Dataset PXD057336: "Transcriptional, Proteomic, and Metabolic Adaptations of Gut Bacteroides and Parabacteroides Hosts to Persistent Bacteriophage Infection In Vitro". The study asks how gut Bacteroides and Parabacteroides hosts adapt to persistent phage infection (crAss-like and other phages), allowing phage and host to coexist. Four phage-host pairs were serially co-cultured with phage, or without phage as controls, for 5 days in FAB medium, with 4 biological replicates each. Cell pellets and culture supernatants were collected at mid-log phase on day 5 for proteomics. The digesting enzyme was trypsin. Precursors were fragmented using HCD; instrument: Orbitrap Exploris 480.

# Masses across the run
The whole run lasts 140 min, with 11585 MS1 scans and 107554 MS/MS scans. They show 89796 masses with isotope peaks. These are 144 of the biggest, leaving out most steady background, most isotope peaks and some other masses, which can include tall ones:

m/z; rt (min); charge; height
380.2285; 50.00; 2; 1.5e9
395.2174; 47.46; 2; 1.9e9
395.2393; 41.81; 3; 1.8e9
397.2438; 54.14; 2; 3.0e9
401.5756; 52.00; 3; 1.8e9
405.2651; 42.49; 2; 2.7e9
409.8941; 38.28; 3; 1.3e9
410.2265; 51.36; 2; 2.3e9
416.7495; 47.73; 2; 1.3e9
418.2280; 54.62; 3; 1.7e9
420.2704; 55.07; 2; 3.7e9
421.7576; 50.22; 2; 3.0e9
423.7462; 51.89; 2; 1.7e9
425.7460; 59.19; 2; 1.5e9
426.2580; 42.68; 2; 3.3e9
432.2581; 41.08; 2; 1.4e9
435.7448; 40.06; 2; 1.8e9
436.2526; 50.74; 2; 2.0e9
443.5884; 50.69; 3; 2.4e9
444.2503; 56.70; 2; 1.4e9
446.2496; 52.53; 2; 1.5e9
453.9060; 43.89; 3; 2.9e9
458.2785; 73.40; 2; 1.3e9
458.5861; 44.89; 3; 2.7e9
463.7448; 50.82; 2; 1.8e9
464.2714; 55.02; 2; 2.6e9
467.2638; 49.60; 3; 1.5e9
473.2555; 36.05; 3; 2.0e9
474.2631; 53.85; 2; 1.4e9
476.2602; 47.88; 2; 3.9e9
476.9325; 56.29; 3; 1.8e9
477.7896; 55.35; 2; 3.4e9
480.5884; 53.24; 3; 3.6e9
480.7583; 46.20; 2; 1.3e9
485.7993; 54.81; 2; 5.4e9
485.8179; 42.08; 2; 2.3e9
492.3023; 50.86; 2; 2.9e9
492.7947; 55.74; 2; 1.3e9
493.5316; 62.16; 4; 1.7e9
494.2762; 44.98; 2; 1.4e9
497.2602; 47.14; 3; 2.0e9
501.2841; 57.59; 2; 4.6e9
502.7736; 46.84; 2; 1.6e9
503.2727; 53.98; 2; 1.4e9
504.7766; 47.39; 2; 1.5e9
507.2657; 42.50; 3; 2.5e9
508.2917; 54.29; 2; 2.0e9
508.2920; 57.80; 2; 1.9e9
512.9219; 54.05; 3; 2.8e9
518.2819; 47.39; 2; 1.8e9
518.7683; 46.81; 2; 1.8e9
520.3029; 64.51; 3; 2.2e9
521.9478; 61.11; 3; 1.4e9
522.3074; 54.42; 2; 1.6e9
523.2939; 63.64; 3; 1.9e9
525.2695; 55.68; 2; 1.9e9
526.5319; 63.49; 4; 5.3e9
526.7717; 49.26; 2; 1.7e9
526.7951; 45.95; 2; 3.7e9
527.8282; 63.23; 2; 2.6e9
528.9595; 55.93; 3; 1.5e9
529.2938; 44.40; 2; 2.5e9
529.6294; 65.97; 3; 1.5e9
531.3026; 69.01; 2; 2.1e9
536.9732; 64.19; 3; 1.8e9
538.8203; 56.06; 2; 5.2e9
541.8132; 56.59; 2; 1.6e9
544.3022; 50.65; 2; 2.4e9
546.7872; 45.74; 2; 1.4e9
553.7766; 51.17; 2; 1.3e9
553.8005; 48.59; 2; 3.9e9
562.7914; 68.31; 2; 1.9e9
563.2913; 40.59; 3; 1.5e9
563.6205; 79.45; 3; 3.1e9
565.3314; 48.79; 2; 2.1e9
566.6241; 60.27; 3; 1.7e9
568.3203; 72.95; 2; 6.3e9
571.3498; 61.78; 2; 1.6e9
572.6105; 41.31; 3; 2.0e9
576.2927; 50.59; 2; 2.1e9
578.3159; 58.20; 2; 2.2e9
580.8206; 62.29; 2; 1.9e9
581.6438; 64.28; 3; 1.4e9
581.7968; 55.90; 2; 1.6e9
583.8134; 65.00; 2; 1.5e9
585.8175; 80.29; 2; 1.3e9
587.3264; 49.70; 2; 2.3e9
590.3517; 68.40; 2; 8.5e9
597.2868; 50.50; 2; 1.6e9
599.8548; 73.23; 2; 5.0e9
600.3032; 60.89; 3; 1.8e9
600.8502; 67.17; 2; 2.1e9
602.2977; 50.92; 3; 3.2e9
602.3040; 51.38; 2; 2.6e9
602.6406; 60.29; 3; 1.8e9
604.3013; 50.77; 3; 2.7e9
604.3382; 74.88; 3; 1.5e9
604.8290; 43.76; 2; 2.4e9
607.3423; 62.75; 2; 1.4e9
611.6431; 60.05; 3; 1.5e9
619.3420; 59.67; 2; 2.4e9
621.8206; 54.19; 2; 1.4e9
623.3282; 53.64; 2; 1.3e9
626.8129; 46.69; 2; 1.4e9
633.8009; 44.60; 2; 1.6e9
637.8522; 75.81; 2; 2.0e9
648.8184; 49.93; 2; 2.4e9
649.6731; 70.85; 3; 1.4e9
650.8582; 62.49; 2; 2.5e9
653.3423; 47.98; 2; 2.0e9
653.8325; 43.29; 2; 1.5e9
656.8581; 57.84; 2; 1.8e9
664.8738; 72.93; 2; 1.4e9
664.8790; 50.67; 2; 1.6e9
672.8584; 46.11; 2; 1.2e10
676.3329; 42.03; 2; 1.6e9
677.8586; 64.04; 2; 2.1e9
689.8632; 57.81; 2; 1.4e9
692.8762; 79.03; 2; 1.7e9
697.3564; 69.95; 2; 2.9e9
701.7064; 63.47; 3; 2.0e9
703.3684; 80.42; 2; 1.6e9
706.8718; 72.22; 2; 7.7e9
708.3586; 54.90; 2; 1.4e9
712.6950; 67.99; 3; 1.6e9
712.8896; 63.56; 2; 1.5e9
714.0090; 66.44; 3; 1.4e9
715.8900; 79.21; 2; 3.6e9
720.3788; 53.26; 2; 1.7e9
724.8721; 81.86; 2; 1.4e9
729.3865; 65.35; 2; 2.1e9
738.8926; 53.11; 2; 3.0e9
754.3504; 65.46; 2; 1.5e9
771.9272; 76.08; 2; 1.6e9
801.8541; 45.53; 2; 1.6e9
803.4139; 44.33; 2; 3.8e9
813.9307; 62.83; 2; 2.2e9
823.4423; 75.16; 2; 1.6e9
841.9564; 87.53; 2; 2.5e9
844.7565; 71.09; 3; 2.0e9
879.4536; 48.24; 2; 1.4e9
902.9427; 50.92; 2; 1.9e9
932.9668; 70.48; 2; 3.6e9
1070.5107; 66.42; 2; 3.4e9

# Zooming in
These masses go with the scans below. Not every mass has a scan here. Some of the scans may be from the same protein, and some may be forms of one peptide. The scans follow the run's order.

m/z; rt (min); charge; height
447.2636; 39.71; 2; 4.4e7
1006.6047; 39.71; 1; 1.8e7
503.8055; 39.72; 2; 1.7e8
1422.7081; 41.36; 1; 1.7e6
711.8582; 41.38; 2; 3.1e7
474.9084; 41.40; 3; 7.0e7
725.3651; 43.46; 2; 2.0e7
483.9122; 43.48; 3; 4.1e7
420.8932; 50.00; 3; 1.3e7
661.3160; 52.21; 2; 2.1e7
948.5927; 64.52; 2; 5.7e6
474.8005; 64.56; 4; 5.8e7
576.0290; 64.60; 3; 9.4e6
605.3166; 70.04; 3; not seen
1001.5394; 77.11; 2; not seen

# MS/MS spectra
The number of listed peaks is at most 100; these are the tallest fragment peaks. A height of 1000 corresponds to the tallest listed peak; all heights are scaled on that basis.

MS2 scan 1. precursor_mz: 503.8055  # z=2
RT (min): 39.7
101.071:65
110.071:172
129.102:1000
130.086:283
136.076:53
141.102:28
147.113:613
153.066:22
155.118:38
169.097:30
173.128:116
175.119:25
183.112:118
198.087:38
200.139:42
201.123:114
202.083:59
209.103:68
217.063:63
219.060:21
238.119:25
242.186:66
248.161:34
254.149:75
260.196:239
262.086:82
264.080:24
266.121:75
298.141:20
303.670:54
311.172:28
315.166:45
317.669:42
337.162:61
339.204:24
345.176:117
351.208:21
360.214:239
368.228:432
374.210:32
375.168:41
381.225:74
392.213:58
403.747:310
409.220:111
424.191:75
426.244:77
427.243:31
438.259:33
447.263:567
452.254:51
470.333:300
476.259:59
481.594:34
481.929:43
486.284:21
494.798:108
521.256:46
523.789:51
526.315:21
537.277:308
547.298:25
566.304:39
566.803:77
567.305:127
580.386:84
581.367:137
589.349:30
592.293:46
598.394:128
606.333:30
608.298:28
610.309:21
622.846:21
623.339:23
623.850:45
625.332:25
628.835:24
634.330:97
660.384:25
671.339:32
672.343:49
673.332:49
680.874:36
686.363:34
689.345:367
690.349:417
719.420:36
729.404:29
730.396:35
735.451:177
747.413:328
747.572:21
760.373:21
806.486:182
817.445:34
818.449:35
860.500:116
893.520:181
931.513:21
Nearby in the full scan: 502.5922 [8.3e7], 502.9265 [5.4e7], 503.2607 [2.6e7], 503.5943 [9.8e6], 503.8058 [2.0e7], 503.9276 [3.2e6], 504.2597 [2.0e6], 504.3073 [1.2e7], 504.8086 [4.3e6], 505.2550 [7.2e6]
Peak labels: y1 (147.113); y2 (260.196); y4 (470.333); y5 (598.394); y6 (735.451); y6++ (368.228); y7 (806.486); y7++ (403.747); y8 (893.520); y8++ (447.263); b2 (201.123); b4 (409.220); b5 (537.277); b6 (634.330); b6++ (317.669); b7 (747.413); b7++ (374.210); b8 (860.500); y1-H2O (129.102); y1-NH3 (130.086); y2-H2O (242.186); y5-NH3 (581.367); y8-H2O++ (438.259); b2-H2O (183.112); b3-H2O (254.149); b7-H2O (729.404); a2 (173.128); a4 (381.225); a6 (606.333); a7 (719.420); precursor-H2O++ (494.798); int AH (209.103); int AHQ (337.162); int QPI (339.204); int SAHQ (424.191); int HQPI (476.259); Imm-Q (101.071); Imm-H (110.071)
Match: LSAHQPIIK, 0.99
Likely co-fragmented peptide: M(ox)NLSNLKPAEGSTK, charge 3, m/z 502.59; its peaks: y2 (248.161); b2 (262.086); b3 (375.168); y4 (392.213); y5 (521.256); y6 (592.293); y7 (689.345); y8 (817.445)

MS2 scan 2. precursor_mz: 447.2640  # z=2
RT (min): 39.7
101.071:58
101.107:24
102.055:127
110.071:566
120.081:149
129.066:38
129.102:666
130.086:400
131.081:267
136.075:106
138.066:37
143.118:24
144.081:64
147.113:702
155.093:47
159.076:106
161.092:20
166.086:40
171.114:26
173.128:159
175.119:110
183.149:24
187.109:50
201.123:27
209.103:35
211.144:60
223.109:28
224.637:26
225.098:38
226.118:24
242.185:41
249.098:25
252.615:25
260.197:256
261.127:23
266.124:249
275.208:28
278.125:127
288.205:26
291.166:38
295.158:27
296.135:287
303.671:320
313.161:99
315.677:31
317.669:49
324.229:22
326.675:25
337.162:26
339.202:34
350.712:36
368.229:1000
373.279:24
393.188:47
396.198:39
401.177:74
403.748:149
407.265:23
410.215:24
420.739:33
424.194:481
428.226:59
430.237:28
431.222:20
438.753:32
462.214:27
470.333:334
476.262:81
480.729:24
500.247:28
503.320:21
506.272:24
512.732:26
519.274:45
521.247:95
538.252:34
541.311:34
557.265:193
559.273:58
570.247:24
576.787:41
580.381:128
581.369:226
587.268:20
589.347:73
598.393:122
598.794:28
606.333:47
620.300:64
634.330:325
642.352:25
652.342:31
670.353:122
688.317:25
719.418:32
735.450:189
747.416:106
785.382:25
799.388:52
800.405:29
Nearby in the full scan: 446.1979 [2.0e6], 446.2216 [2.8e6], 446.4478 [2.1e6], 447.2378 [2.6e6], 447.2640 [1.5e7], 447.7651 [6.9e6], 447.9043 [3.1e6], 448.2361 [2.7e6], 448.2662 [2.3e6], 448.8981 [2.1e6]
Compared with scan 1, this peptide measures about 113.08 Da lighter. The two peak together, so the shorter may have broken off the longer in the ion source. The peaks in common include that scan's y1, y2, y4, y5, y6, y6++ and y7++. Moved by the same mass, divided by the ion's charge: that scan's b4 to 296.135 (b3 here), b5 to 424.194 (b4 here), b6 to 521.247 (b5 here), b6++ to 261.127 (b5++ here), b7 to 634.330 (b6 here).
Peak labels: y1 (147.113); y2 (260.197); y3 (373.279); y4 (470.333); y5 (598.393); y6 (735.450); y6++ (368.229); y7++ (403.748); b2 (159.076); b3 (296.135); b4 (424.194); b5 (521.247); b5++ (261.127); b6 (634.330); b6++ (317.669); b7 (747.416); y1-H2O (129.102); y1-NH3 (130.086); y2-H2O (242.185); y5-NH3 (581.369); b3-H2O (278.125); b5-NH3++ (252.615); a2 (131.081); a4 (396.198); a6 (606.333); a7 (719.418); precursor-NH3++ (438.753); int PI-CO (183.149); int AH (209.103); int PI (211.144); int QP (226.118); int HQ (266.124); int PII (324.229); int AHQ (337.162); int QPI (339.202); int HQPI (476.262); Imm-Q (101.071); Imm-K (101.107); Imm-H (110.071)
Match: SAHQPIIK, 0.99

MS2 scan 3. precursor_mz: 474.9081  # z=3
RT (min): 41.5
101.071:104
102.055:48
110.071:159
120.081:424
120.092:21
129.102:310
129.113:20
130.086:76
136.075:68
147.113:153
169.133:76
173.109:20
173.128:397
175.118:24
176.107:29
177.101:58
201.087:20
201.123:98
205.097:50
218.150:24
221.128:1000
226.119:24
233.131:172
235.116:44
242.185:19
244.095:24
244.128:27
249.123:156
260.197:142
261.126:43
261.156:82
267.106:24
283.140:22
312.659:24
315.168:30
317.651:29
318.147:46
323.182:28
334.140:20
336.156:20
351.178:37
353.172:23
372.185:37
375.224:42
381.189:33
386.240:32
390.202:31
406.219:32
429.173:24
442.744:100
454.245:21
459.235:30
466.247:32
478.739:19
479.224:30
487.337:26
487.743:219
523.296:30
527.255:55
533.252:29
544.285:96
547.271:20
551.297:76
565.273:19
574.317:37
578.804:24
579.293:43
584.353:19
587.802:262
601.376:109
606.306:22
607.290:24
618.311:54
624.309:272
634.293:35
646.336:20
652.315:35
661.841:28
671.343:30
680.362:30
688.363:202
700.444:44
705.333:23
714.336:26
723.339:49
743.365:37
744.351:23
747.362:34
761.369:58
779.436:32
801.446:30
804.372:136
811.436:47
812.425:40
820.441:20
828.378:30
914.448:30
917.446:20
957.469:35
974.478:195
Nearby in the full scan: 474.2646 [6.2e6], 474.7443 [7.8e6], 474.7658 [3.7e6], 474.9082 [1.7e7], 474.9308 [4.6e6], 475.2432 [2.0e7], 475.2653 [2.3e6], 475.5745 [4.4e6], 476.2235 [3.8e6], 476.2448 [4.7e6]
Peak labels: y1 (147.113); y2 (261.156); y3 (390.202); y4 (527.255); y5 (624.309); y5++ (312.659); y6 (761.369); y6++ (381.189); y8 (917.446); y8++ (459.235); y9 (974.478); y9++ (487.743); y10++ (544.285); y11++ (587.802); b2 (249.123); b3 (336.156); y1-H2O (129.102); y1-NH3 (130.086); y2-NH3 (244.128); y3-H2O (372.185); y5-H2O (606.306); y5-NH3 (607.290); y6-H2O (743.365); y6-NH3 (744.351); y9-H2O++ (478.739); y9-NH3++ (479.224); y11-H2O++ (578.804); y11-NH3++ (579.293); b3-H2O (318.147); a2 (221.128); int SI-CO (173.128); int SI (201.123); int EN (244.095); int SIGG (315.168); int GGVH (351.178); Imm-E (102.055); Imm-H (110.071); Imm-F (120.081)
Match: TFSIGGVHPHENK, 0.99
Likely co-fragmented peptide: M(ox)INAQDIK, charge 2, m/z 474.74; its peaks: y2 (260.197); b2 (261.126); y3 (375.224); y5 (574.317); y6 (688.363); y7 (801.446)

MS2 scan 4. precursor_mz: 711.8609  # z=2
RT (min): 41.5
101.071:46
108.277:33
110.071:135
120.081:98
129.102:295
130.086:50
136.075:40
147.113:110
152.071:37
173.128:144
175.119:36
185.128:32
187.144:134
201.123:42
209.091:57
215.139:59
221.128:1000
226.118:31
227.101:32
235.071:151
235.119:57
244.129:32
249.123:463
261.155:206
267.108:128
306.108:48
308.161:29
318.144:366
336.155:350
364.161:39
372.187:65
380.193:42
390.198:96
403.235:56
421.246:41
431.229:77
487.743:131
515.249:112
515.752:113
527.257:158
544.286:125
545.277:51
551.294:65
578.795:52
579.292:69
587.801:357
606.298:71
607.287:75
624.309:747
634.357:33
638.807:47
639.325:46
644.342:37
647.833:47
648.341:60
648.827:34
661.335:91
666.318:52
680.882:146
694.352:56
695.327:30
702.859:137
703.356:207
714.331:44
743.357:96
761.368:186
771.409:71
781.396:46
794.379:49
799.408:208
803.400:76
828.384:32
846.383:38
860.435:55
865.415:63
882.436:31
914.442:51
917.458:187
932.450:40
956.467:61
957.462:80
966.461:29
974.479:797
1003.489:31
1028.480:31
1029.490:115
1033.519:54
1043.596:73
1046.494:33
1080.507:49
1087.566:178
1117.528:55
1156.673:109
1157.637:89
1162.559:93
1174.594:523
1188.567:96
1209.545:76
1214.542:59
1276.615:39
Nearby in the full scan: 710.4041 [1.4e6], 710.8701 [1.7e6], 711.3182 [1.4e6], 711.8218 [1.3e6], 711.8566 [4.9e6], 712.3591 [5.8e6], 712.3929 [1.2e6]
Same neutral mass as scan 3, at another charge and at about the same time. Shared peaks include that scan's y4, y5, y6, y8, y9, y9++, y10++ and y11++.
Peak labels: y1 (147.113); y2 (261.155); y3 (390.198); y4 (527.257); y5 (624.309); y6 (761.368); y7 (860.435); y8 (917.458); y9 (974.479); y9++ (487.743); y10 (1087.566); y10++ (544.286); y11 (1174.594); y11++ (587.801); y12++ (661.335); b2 (249.123); b3 (336.155); b8 (799.408); b10 (1033.519); b11 (1162.559); b12 (1276.615); b12++ (638.807); y1-H2O (129.102); y1-NH3 (130.086); y2-NH3 (244.129); y3-H2O (372.187); y5-H2O (606.298); y5-NH3 (607.287); y6-H2O (743.357); y9-H2O (956.467); y11-H2O++ (578.795); y11-NH3++ (579.292); b3-H2O (318.144); b4-H2O (431.229); b7-H2O (644.342); b8-H2O (781.396); a2 (221.128); a3 (308.161); a8 (771.409); precursor-H2O++ (702.859); int SI-CO (173.128); int SI (201.123); int HP (235.119); int HE (267.108); int PHE (364.161); Imm-H (110.071); Imm-F (120.081); precursor-H2O++ isotope (703.356)
Match: TFSIGGVHPHENK, 0.99
Likely co-fragmented peptide: TIENTAQYEQAR, charge 2, m/z 712.34; its peaks: y1 (175.119); b2 (215.139); y5 (666.318); y6 (794.379); y7 (865.415); y8 (966.461); y9 (1080.507); y10 (1209.545)

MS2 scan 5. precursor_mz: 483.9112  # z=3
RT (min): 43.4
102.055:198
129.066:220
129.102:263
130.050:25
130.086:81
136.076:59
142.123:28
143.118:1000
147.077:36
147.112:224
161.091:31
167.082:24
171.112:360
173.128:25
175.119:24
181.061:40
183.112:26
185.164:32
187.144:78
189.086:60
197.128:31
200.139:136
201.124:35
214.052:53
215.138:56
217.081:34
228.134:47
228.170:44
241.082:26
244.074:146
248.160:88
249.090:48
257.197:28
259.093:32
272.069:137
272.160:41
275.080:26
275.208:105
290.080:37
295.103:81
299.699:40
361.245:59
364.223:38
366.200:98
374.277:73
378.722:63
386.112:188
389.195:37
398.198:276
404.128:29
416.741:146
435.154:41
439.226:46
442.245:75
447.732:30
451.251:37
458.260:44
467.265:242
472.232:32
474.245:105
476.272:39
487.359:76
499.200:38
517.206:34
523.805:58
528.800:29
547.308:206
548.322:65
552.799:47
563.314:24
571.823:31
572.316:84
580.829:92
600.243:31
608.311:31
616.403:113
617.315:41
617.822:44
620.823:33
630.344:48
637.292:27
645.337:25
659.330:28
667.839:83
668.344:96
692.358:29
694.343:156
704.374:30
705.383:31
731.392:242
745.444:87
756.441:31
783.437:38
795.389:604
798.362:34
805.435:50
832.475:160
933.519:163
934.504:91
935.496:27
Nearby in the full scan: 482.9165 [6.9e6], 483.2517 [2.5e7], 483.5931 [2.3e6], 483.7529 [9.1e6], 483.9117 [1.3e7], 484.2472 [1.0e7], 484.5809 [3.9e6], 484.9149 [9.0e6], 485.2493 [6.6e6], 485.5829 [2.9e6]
Peak labels: y1 (147.112); y2 (275.208); y3 (374.277); y4 (487.359); y5 (616.403); y6 (745.444); y7 (832.475); y7++ (416.741); y8 (933.519); y8++ (467.265); y9++ (523.805); y10++ (580.829); b2 (290.080); b4 (517.206); y1-H2O (129.102); y1-NH3 (130.086); y2-H2O (257.197); y5-H2O++ (299.699); y6-H2O++ (364.223); y8-H2O++ (458.260); y10-H2O++ (571.823); y10-NH3++ (572.316); b2-H2O (272.069); b3-H2O (386.112); b4-H2O (499.200); b5-H2O (600.243); a1 (102.055)
Match: EC(cam)NLTSEEIVKK, 0.99
Likely co-fragmented peptide: AVTM(ox)ADITK, charge 2, m/z 483.25; its peaks: b2 (171.112); y2 (248.160); b3 (272.160); y3 (361.245); y4 (476.272); y5 (547.308); y6 (694.343); y7 (795.389)

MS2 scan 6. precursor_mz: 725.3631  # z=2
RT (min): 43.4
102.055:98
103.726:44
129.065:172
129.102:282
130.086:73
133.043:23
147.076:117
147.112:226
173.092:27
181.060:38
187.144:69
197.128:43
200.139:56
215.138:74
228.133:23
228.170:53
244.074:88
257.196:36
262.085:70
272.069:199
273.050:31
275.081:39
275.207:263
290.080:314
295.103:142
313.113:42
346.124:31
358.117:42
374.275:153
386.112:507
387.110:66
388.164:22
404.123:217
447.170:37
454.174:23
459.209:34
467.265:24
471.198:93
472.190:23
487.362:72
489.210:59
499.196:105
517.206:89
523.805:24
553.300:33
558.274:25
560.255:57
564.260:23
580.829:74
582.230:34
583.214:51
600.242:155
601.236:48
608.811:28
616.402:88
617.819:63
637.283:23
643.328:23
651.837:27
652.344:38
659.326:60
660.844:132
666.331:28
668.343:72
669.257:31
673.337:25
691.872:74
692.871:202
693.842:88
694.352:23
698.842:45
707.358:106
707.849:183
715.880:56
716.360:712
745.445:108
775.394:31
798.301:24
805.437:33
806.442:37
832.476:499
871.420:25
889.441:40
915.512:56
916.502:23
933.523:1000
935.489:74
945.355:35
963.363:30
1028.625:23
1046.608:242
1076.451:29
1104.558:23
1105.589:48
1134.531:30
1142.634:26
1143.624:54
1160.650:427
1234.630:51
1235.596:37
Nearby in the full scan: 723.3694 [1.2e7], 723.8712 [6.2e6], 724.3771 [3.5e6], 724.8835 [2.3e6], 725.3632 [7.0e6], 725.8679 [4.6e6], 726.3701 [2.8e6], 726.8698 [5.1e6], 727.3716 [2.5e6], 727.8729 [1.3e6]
The same neutral mass as scan 5, at another charge and at about the same time. Shared peaks include scan 5's y4, y5, y6, y7, y8, y8++, y9++ and y10++.
Peak labels: y1 (147.112); y2 (275.207); y3 (374.275); y4 (487.362); y5 (616.402); y6 (745.445); y7 (832.476); y8 (933.523); y8++ (467.265); y9 (1046.608); y9++ (523.805); y10 (1160.650); y10++ (580.829); y11++ (660.844); b2 (290.080); b3 (404.123); b4 (517.206); b8 (963.363); b9 (1076.451); y1-H2O (129.102); y1-NH3 (130.086); y2-H2O (257.196); y8-H2O (915.512); y8-NH3 (916.502); y10-H2O (1142.634); y10-NH3 (1143.624); y11-H2O++ (651.837); b2-H2O (272.069); b3-H2O (386.112); b4-H2O (499.196); b5-H2O (600.242); b8-H2O (945.355); a1 (102.055); a2 (262.085); a4 (489.210); precursor-H2O++ (716.360); int LT-CO (187.144); int LT-H2O (197.128); int NL-CO (200.139); int LT (215.138); int NL (228.133); int VK (228.170); int C(cam)N (275.081); int SEE (346.124); int C(cam)NL (388.164); int TSEE (447.170); int SEEI (459.209); Imm-C(cam) (133.043); y11-H2O++ isotope (652.344)
Match: EC(cam)NLTSEEIVKK, 0.99

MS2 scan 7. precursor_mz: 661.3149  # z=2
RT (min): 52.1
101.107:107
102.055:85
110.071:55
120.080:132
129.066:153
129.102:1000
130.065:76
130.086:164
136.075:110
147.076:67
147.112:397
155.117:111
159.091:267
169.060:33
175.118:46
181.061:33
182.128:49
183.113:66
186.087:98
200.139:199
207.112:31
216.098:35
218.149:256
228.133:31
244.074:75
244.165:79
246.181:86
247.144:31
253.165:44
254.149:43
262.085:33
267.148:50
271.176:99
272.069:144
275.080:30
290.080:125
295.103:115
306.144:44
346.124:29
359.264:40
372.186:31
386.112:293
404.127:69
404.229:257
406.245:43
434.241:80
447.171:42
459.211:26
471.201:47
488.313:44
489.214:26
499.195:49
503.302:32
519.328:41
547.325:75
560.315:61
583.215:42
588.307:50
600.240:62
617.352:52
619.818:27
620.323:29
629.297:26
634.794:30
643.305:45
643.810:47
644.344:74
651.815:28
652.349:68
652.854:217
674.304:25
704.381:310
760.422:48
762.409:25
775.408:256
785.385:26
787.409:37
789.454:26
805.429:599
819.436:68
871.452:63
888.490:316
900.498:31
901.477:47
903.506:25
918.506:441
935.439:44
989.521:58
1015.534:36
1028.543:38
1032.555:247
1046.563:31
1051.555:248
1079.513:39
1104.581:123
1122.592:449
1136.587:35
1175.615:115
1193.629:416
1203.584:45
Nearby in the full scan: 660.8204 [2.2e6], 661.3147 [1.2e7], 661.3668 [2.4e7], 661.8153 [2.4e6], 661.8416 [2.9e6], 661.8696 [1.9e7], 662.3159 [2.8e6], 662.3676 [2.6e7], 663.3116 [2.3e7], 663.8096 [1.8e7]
Against scan 6, this peptide measures about 128.10 Da lighter. The peaks in common include scan 6's b2, b3 and y1. Shifted by that mass: that scan's y3 to 246.181 (y2 here), y4 to 359.264 (y3 here), y6 to 617.352 (y5 here), y7 to 704.381 (y6 here), y8 to 805.429 (y7 here).
Peak labels: y1 (147.112); y2 (246.181); y3 (359.264); y5 (617.352); y6 (704.381); y7 (805.429); y8 (918.506); y9 (1032.555); b2 (290.080); b3 (404.127); y1-H2O (129.102); y1-NH3 (130.086); y8-H2O (900.498); y9-NH3 (1015.534); b2-H2O (272.069); b3-H2O (386.112); b4-H2O (499.195); b5-H2O (600.240); a1 (102.055); a2 (262.085); int SEE (346.124); int TSEE (447.171); int SEEI (459.211); int C(cam)NLT (489.214); Imm-K (101.107)
Match: EC(cam)NLTSEEIVK, 0.99
Likely co-fragmented peptide: KAAYLNTGVWAK, charge 2, m/z 661.37; its peaks: b2 (200.139); y2 (218.149); b3 (271.176); y3 (404.229); b4 (434.241); b5 (547.325); y5 (560.315); b7 (762.409); y7 (775.408); b8 (819.436); y8 (888.490); y9 (1051.555); b10 (1104.581); y10 (1122.592); b11 (1175.615); y11 (1193.629)

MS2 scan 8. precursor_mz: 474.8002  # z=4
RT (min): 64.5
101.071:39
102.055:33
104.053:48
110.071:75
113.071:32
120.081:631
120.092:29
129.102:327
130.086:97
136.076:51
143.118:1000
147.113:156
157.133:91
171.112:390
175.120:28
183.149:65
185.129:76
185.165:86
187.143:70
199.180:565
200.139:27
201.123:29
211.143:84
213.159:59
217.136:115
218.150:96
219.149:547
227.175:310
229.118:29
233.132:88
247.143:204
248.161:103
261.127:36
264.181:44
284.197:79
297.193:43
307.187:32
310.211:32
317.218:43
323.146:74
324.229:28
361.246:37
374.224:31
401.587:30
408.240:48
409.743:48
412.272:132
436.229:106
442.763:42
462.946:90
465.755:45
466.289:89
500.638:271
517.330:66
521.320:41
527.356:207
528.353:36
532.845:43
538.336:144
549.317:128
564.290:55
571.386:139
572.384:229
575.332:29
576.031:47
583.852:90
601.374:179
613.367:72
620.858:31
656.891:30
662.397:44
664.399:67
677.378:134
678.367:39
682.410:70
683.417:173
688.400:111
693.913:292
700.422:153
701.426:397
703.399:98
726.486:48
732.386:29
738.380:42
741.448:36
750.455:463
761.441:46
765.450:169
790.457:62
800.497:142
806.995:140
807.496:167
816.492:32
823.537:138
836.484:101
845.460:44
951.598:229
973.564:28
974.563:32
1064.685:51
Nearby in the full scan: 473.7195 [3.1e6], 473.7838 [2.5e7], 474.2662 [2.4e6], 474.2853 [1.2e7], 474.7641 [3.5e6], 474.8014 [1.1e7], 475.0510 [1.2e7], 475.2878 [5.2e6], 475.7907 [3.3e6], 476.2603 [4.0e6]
Peak labels: y1 (147.113); y2 (218.150); y3 (317.218); y5 (527.356); y5++ (264.181); y7 (726.486); y8 (823.537); y8++ (412.272); y10 (951.598); y11 (1064.685); y11++ (532.845); y12++ (601.374); y14++ (693.913); y14+++ (462.946); y15++ (750.455); y15+++ (500.638); y16++ (806.995); y16+++ (538.336); y17+++ (576.031); b2 (171.112); b3 (284.197); y1-H2O (129.102); y1-NH3 (130.086); y2-H2O (200.139); y2-NH3 (201.123); y13-NH3++ (656.891); b8-NH3++ (408.240); a2 (143.118); int PAK (297.193); int PIV (310.211); int GQH (323.146); int LGQH (436.229); Imm-Q (101.071); Imm-H (110.071); y16++ isotope (807.496)
Match: AVILLGQHIGAPAKPIVAK, 0.50 or AVILLGQHIGAPAKPLVAK, 0.50
Mass alone cannot separate the I and L versions.
Likely co-fragmented peptide: LATFGIVTK, charge 2, m/z 475.29; its peaks: b2 (185.129); y2 (248.161); y5 (517.330); y6 (664.399); y7 (765.450); y8 (836.484)

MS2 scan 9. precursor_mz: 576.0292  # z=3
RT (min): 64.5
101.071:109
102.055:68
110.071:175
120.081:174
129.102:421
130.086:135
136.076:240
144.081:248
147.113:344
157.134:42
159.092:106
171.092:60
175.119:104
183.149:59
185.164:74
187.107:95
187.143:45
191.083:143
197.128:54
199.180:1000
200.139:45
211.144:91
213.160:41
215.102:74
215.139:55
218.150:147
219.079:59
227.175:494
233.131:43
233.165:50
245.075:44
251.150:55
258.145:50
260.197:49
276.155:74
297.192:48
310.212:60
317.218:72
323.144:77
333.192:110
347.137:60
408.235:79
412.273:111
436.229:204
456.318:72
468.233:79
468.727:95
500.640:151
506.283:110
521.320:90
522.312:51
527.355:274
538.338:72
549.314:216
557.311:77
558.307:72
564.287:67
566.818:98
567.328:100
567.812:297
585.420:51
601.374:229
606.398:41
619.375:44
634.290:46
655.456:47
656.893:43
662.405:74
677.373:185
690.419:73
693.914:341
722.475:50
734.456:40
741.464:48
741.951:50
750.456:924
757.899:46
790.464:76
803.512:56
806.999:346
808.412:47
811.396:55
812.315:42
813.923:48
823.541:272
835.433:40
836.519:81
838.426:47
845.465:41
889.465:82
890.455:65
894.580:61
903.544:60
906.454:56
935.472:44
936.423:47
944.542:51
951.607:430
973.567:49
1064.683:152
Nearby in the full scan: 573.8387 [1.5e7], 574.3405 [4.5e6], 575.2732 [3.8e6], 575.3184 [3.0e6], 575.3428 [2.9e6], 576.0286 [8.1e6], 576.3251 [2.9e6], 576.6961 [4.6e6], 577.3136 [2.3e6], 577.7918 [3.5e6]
Peak labels: y1 (147.113); y2 (218.150); y3 (317.218); y5 (527.355); y6 (655.456); y8 (823.541); y8++ (412.273); y9 (894.580); y10 (951.607); y11 (1064.683); y12++ (601.374); y14++ (693.914); y15++ (750.456); y15+++ (500.640); y16++ (806.999); y16+++ (538.338); b2 (227.175); b6 (662.405); b9 (903.544); y1-H2O (129.102); y1-NH3 (130.086); y2-H2O (200.139); y13-NH3++ (656.893); y15-NH3++ (741.951); a2 (199.180); int PI-CO (183.149); int IV-CO (185.164); int PI (211.144); int IV (213.160); int HI (251.150); int PAK (297.192); int PIV (310.212); int GQH (323.144); int LGQH (436.229); int PAKPIV (606.398); Imm-Q (101.071); Imm-H (110.071)
Match: ILLGQHIGAPAKPIVAK, 0.50 or ILLGQHIGAPAKPLVAK, 0.50
Mass alone cannot separate the I and L versions.

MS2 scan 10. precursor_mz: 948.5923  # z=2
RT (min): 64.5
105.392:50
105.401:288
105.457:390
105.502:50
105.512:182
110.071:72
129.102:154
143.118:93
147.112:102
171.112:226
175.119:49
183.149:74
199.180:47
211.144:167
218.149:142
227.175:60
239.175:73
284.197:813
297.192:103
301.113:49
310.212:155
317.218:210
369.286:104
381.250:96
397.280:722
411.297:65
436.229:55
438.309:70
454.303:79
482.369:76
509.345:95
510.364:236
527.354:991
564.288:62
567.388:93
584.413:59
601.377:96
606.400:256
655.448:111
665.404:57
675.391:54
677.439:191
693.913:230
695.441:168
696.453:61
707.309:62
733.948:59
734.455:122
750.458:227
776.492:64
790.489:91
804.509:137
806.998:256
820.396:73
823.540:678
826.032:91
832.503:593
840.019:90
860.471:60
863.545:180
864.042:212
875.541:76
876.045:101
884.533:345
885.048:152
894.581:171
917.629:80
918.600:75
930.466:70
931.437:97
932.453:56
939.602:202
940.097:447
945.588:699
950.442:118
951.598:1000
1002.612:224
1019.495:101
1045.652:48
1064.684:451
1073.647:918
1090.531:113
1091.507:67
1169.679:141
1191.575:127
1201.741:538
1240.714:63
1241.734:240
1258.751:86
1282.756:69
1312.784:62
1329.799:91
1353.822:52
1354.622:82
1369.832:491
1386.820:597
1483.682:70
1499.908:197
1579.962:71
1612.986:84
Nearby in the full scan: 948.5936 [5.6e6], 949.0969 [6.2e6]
Peak labels: y1 (147.112); y2 (218.149); y3 (317.218); y5 (527.354); y6 (655.448); y8 (823.540); y9 (894.581); y10 (951.598); y11 (1064.684); y12 (1201.741); y12++ (601.377); y13 (1329.799); y13++ (665.404); y14 (1386.820); y14++ (693.913); y15 (1499.908); y15++ (750.458); y16 (1612.986); y16++ (806.998); y17++ (863.545); b2 (171.112); b3 (284.197); b4 (397.280); b5 (510.364); b6 (567.388); b7 (695.441); b8 (832.503); b9 (945.588); b10 (1002.612); b11 (1073.647); b13 (1241.734); b14 (1369.832); b15++ (733.948); b16 (1579.962); b16++ (790.489); b17++ (840.019); b18++ (875.541); y1-H2O (129.102); y13-NH3 (1312.784); b7-H2O (677.439); a2 (143.118); a4 (369.286); a5 (482.369); a8 (804.509); a11 (1045.652); int PI-CO (183.149); int IL-CO (199.180); int PI (211.144); int IL (227.175); int PAK (297.192); int PIV (310.212); int PIVA (381.250); int LGQH (436.229); int KPIV (438.309); int PAKPIV (606.400); Imm-H (110.071); y17++ isotope (864.042); b18++ isotope (876.045)
Match: AVILLGQHIGAPAKPIVAK, 0.50 or AVILLGQHIGAPAKPLVAK, 0.50
Mass alone cannot separate the I and L versions.

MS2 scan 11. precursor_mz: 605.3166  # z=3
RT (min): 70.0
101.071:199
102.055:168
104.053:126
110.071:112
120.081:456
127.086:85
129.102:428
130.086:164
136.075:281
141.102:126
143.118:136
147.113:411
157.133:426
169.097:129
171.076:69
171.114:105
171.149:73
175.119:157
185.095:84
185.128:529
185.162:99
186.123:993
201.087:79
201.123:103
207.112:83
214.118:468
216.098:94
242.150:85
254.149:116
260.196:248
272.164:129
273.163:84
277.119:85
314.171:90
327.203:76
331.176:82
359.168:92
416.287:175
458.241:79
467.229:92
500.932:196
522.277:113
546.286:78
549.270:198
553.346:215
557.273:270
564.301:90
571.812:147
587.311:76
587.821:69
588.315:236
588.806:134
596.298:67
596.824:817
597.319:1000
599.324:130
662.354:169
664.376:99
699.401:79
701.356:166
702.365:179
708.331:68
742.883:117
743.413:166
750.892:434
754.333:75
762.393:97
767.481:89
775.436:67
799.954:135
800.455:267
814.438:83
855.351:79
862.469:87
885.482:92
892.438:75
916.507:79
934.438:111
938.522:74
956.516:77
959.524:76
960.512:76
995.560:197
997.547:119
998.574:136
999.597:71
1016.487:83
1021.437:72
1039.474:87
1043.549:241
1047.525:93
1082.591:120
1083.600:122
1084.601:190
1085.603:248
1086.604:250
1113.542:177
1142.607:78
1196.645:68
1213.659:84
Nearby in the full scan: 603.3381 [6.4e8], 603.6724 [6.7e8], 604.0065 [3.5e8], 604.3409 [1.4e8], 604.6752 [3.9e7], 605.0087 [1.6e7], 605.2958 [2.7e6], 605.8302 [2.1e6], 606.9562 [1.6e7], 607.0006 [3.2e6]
Peak labels: y1 (147.113); y6 (564.301); y7 (701.356); y8 (814.438); y9 (885.482); y10 (956.516); y11 (1043.549); y11++ (522.277); y12 (1142.607); y12++ (571.812); y15++ (702.365); y16++ (750.892); y16+++ (500.932); b2 (185.128); b3 (314.171); b16++ (762.393); y1-H2O (129.102); y1-NH3 (130.086); y2-H2O (186.123); y6-H2O (546.286); a2 (157.133); int PGGF (359.168); int PGGFV (458.241); Imm-E (102.055); Imm-H (110.071); Imm-F (120.081)
Match: IAEPGGFVSAAIHSSVSGK, 0.99
Likely co-fragmented peptide: VVEHEC(cam)TPSILGMVDK, charge 3, m/z 605.30; its peaks: y5 (549.270); y6 (662.354); y7 (775.436); y8 (862.469); y9 (959.524)

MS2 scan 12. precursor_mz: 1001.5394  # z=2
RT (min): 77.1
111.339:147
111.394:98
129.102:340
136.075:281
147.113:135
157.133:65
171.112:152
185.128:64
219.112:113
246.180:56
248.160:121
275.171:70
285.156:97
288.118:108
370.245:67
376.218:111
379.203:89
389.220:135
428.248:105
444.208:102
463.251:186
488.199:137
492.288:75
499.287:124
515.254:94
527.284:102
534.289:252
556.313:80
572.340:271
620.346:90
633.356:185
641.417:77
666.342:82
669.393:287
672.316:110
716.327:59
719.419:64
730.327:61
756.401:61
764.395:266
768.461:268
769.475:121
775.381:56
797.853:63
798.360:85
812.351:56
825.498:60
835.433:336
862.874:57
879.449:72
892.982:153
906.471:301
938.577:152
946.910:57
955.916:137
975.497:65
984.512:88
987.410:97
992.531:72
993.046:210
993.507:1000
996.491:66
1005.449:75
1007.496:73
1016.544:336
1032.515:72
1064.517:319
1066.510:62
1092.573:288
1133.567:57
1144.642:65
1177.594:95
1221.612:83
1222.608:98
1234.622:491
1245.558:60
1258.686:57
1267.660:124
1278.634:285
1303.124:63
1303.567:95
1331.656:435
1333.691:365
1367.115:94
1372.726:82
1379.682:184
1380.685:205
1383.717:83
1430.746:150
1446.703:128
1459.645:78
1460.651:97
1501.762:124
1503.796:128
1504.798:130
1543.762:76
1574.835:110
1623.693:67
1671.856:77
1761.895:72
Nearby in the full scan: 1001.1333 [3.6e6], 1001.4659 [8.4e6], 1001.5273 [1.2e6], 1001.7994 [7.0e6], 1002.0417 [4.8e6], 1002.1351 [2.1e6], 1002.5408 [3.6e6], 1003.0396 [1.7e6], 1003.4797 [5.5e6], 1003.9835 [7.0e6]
Peak labels: y1 (147.113); y2 (246.180); y5 (572.340); y9 (1007.496); y10 (1064.517); y11 (1177.594); y12 (1234.622); y13 (1333.691); y15 (1503.796); y16 (1574.835); b4 (428.248); b5 (499.287); b6 (556.313); b7 (669.393); b8 (768.461); b15 (1430.746); b16++ (764.395); y1-H2O (129.102); y17-H2O (1671.856); precursor-H2O++ (992.531); int GLGG (285.156); y15 isotope (1504.798)
Match: KIADAGIVGLGGAC(cam)FPTQVK, 0.99
Likely co-fragmented peptide: IGVGAENC(cam)ADKESGAYTGEVSAAMVASTGAK, charge 3, m/z 1001.13; its peaks: b2 (171.112); y3 (275.171); y4 (376.218); y5 (463.251); b6 (527.284); y6 (534.289); y7 (633.356); y9 (835.433); y10 (906.471); y11 (993.507); y12 (1092.573); y13 (1221.612); y14 (1278.634); y15 (1379.682); b15 (1459.645)

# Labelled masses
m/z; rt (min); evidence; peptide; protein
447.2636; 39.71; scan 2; SAHQPIIK; rsxC
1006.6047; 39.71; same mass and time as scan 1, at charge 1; LSAHQPIIK; rsxC
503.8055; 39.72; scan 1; LSAHQPIIK; rsxC
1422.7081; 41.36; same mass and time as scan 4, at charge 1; TFSIGGVHPHENK; rsxC
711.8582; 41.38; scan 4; TFSIGGVHPHENK; rsxC
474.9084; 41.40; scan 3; TFSIGGVHPHENK; rsxC
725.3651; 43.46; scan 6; EC(cam)NLTSEEIVKK; rsxC
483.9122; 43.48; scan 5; EC(cam)NLTSEEIVKK; rsxC
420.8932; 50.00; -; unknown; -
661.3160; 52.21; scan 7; EC(cam)NLTSEEIVK; rsxC
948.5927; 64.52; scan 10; AVILLGQHIGAPAKPIVAK (I or L uncertain); rsxC
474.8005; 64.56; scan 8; AVILLGQHIGAPAKPIVAK (I or L uncertain); rsxC
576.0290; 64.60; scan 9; ILLGQHIGAPAKPIVAK (I or L uncertain); rsxC
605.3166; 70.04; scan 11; IAEPGGFVSAAIHSSVSGK; rsxC
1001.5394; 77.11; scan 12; KIADAGIVGLGGAC(cam)FPTQVK; rsxC

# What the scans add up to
- Scans 1, 2, 3, 4, 5, 6, 7, 8, 9, 10, 11 and 12: 9 peptides of Ion-translocating oxidoreductase complex subunit C (rsxC, A0A3E4KR04, Bacteroides intestinalis). These scans cover residues 4-25, 32-50, 60-78 and 118-148 of its 445 residues.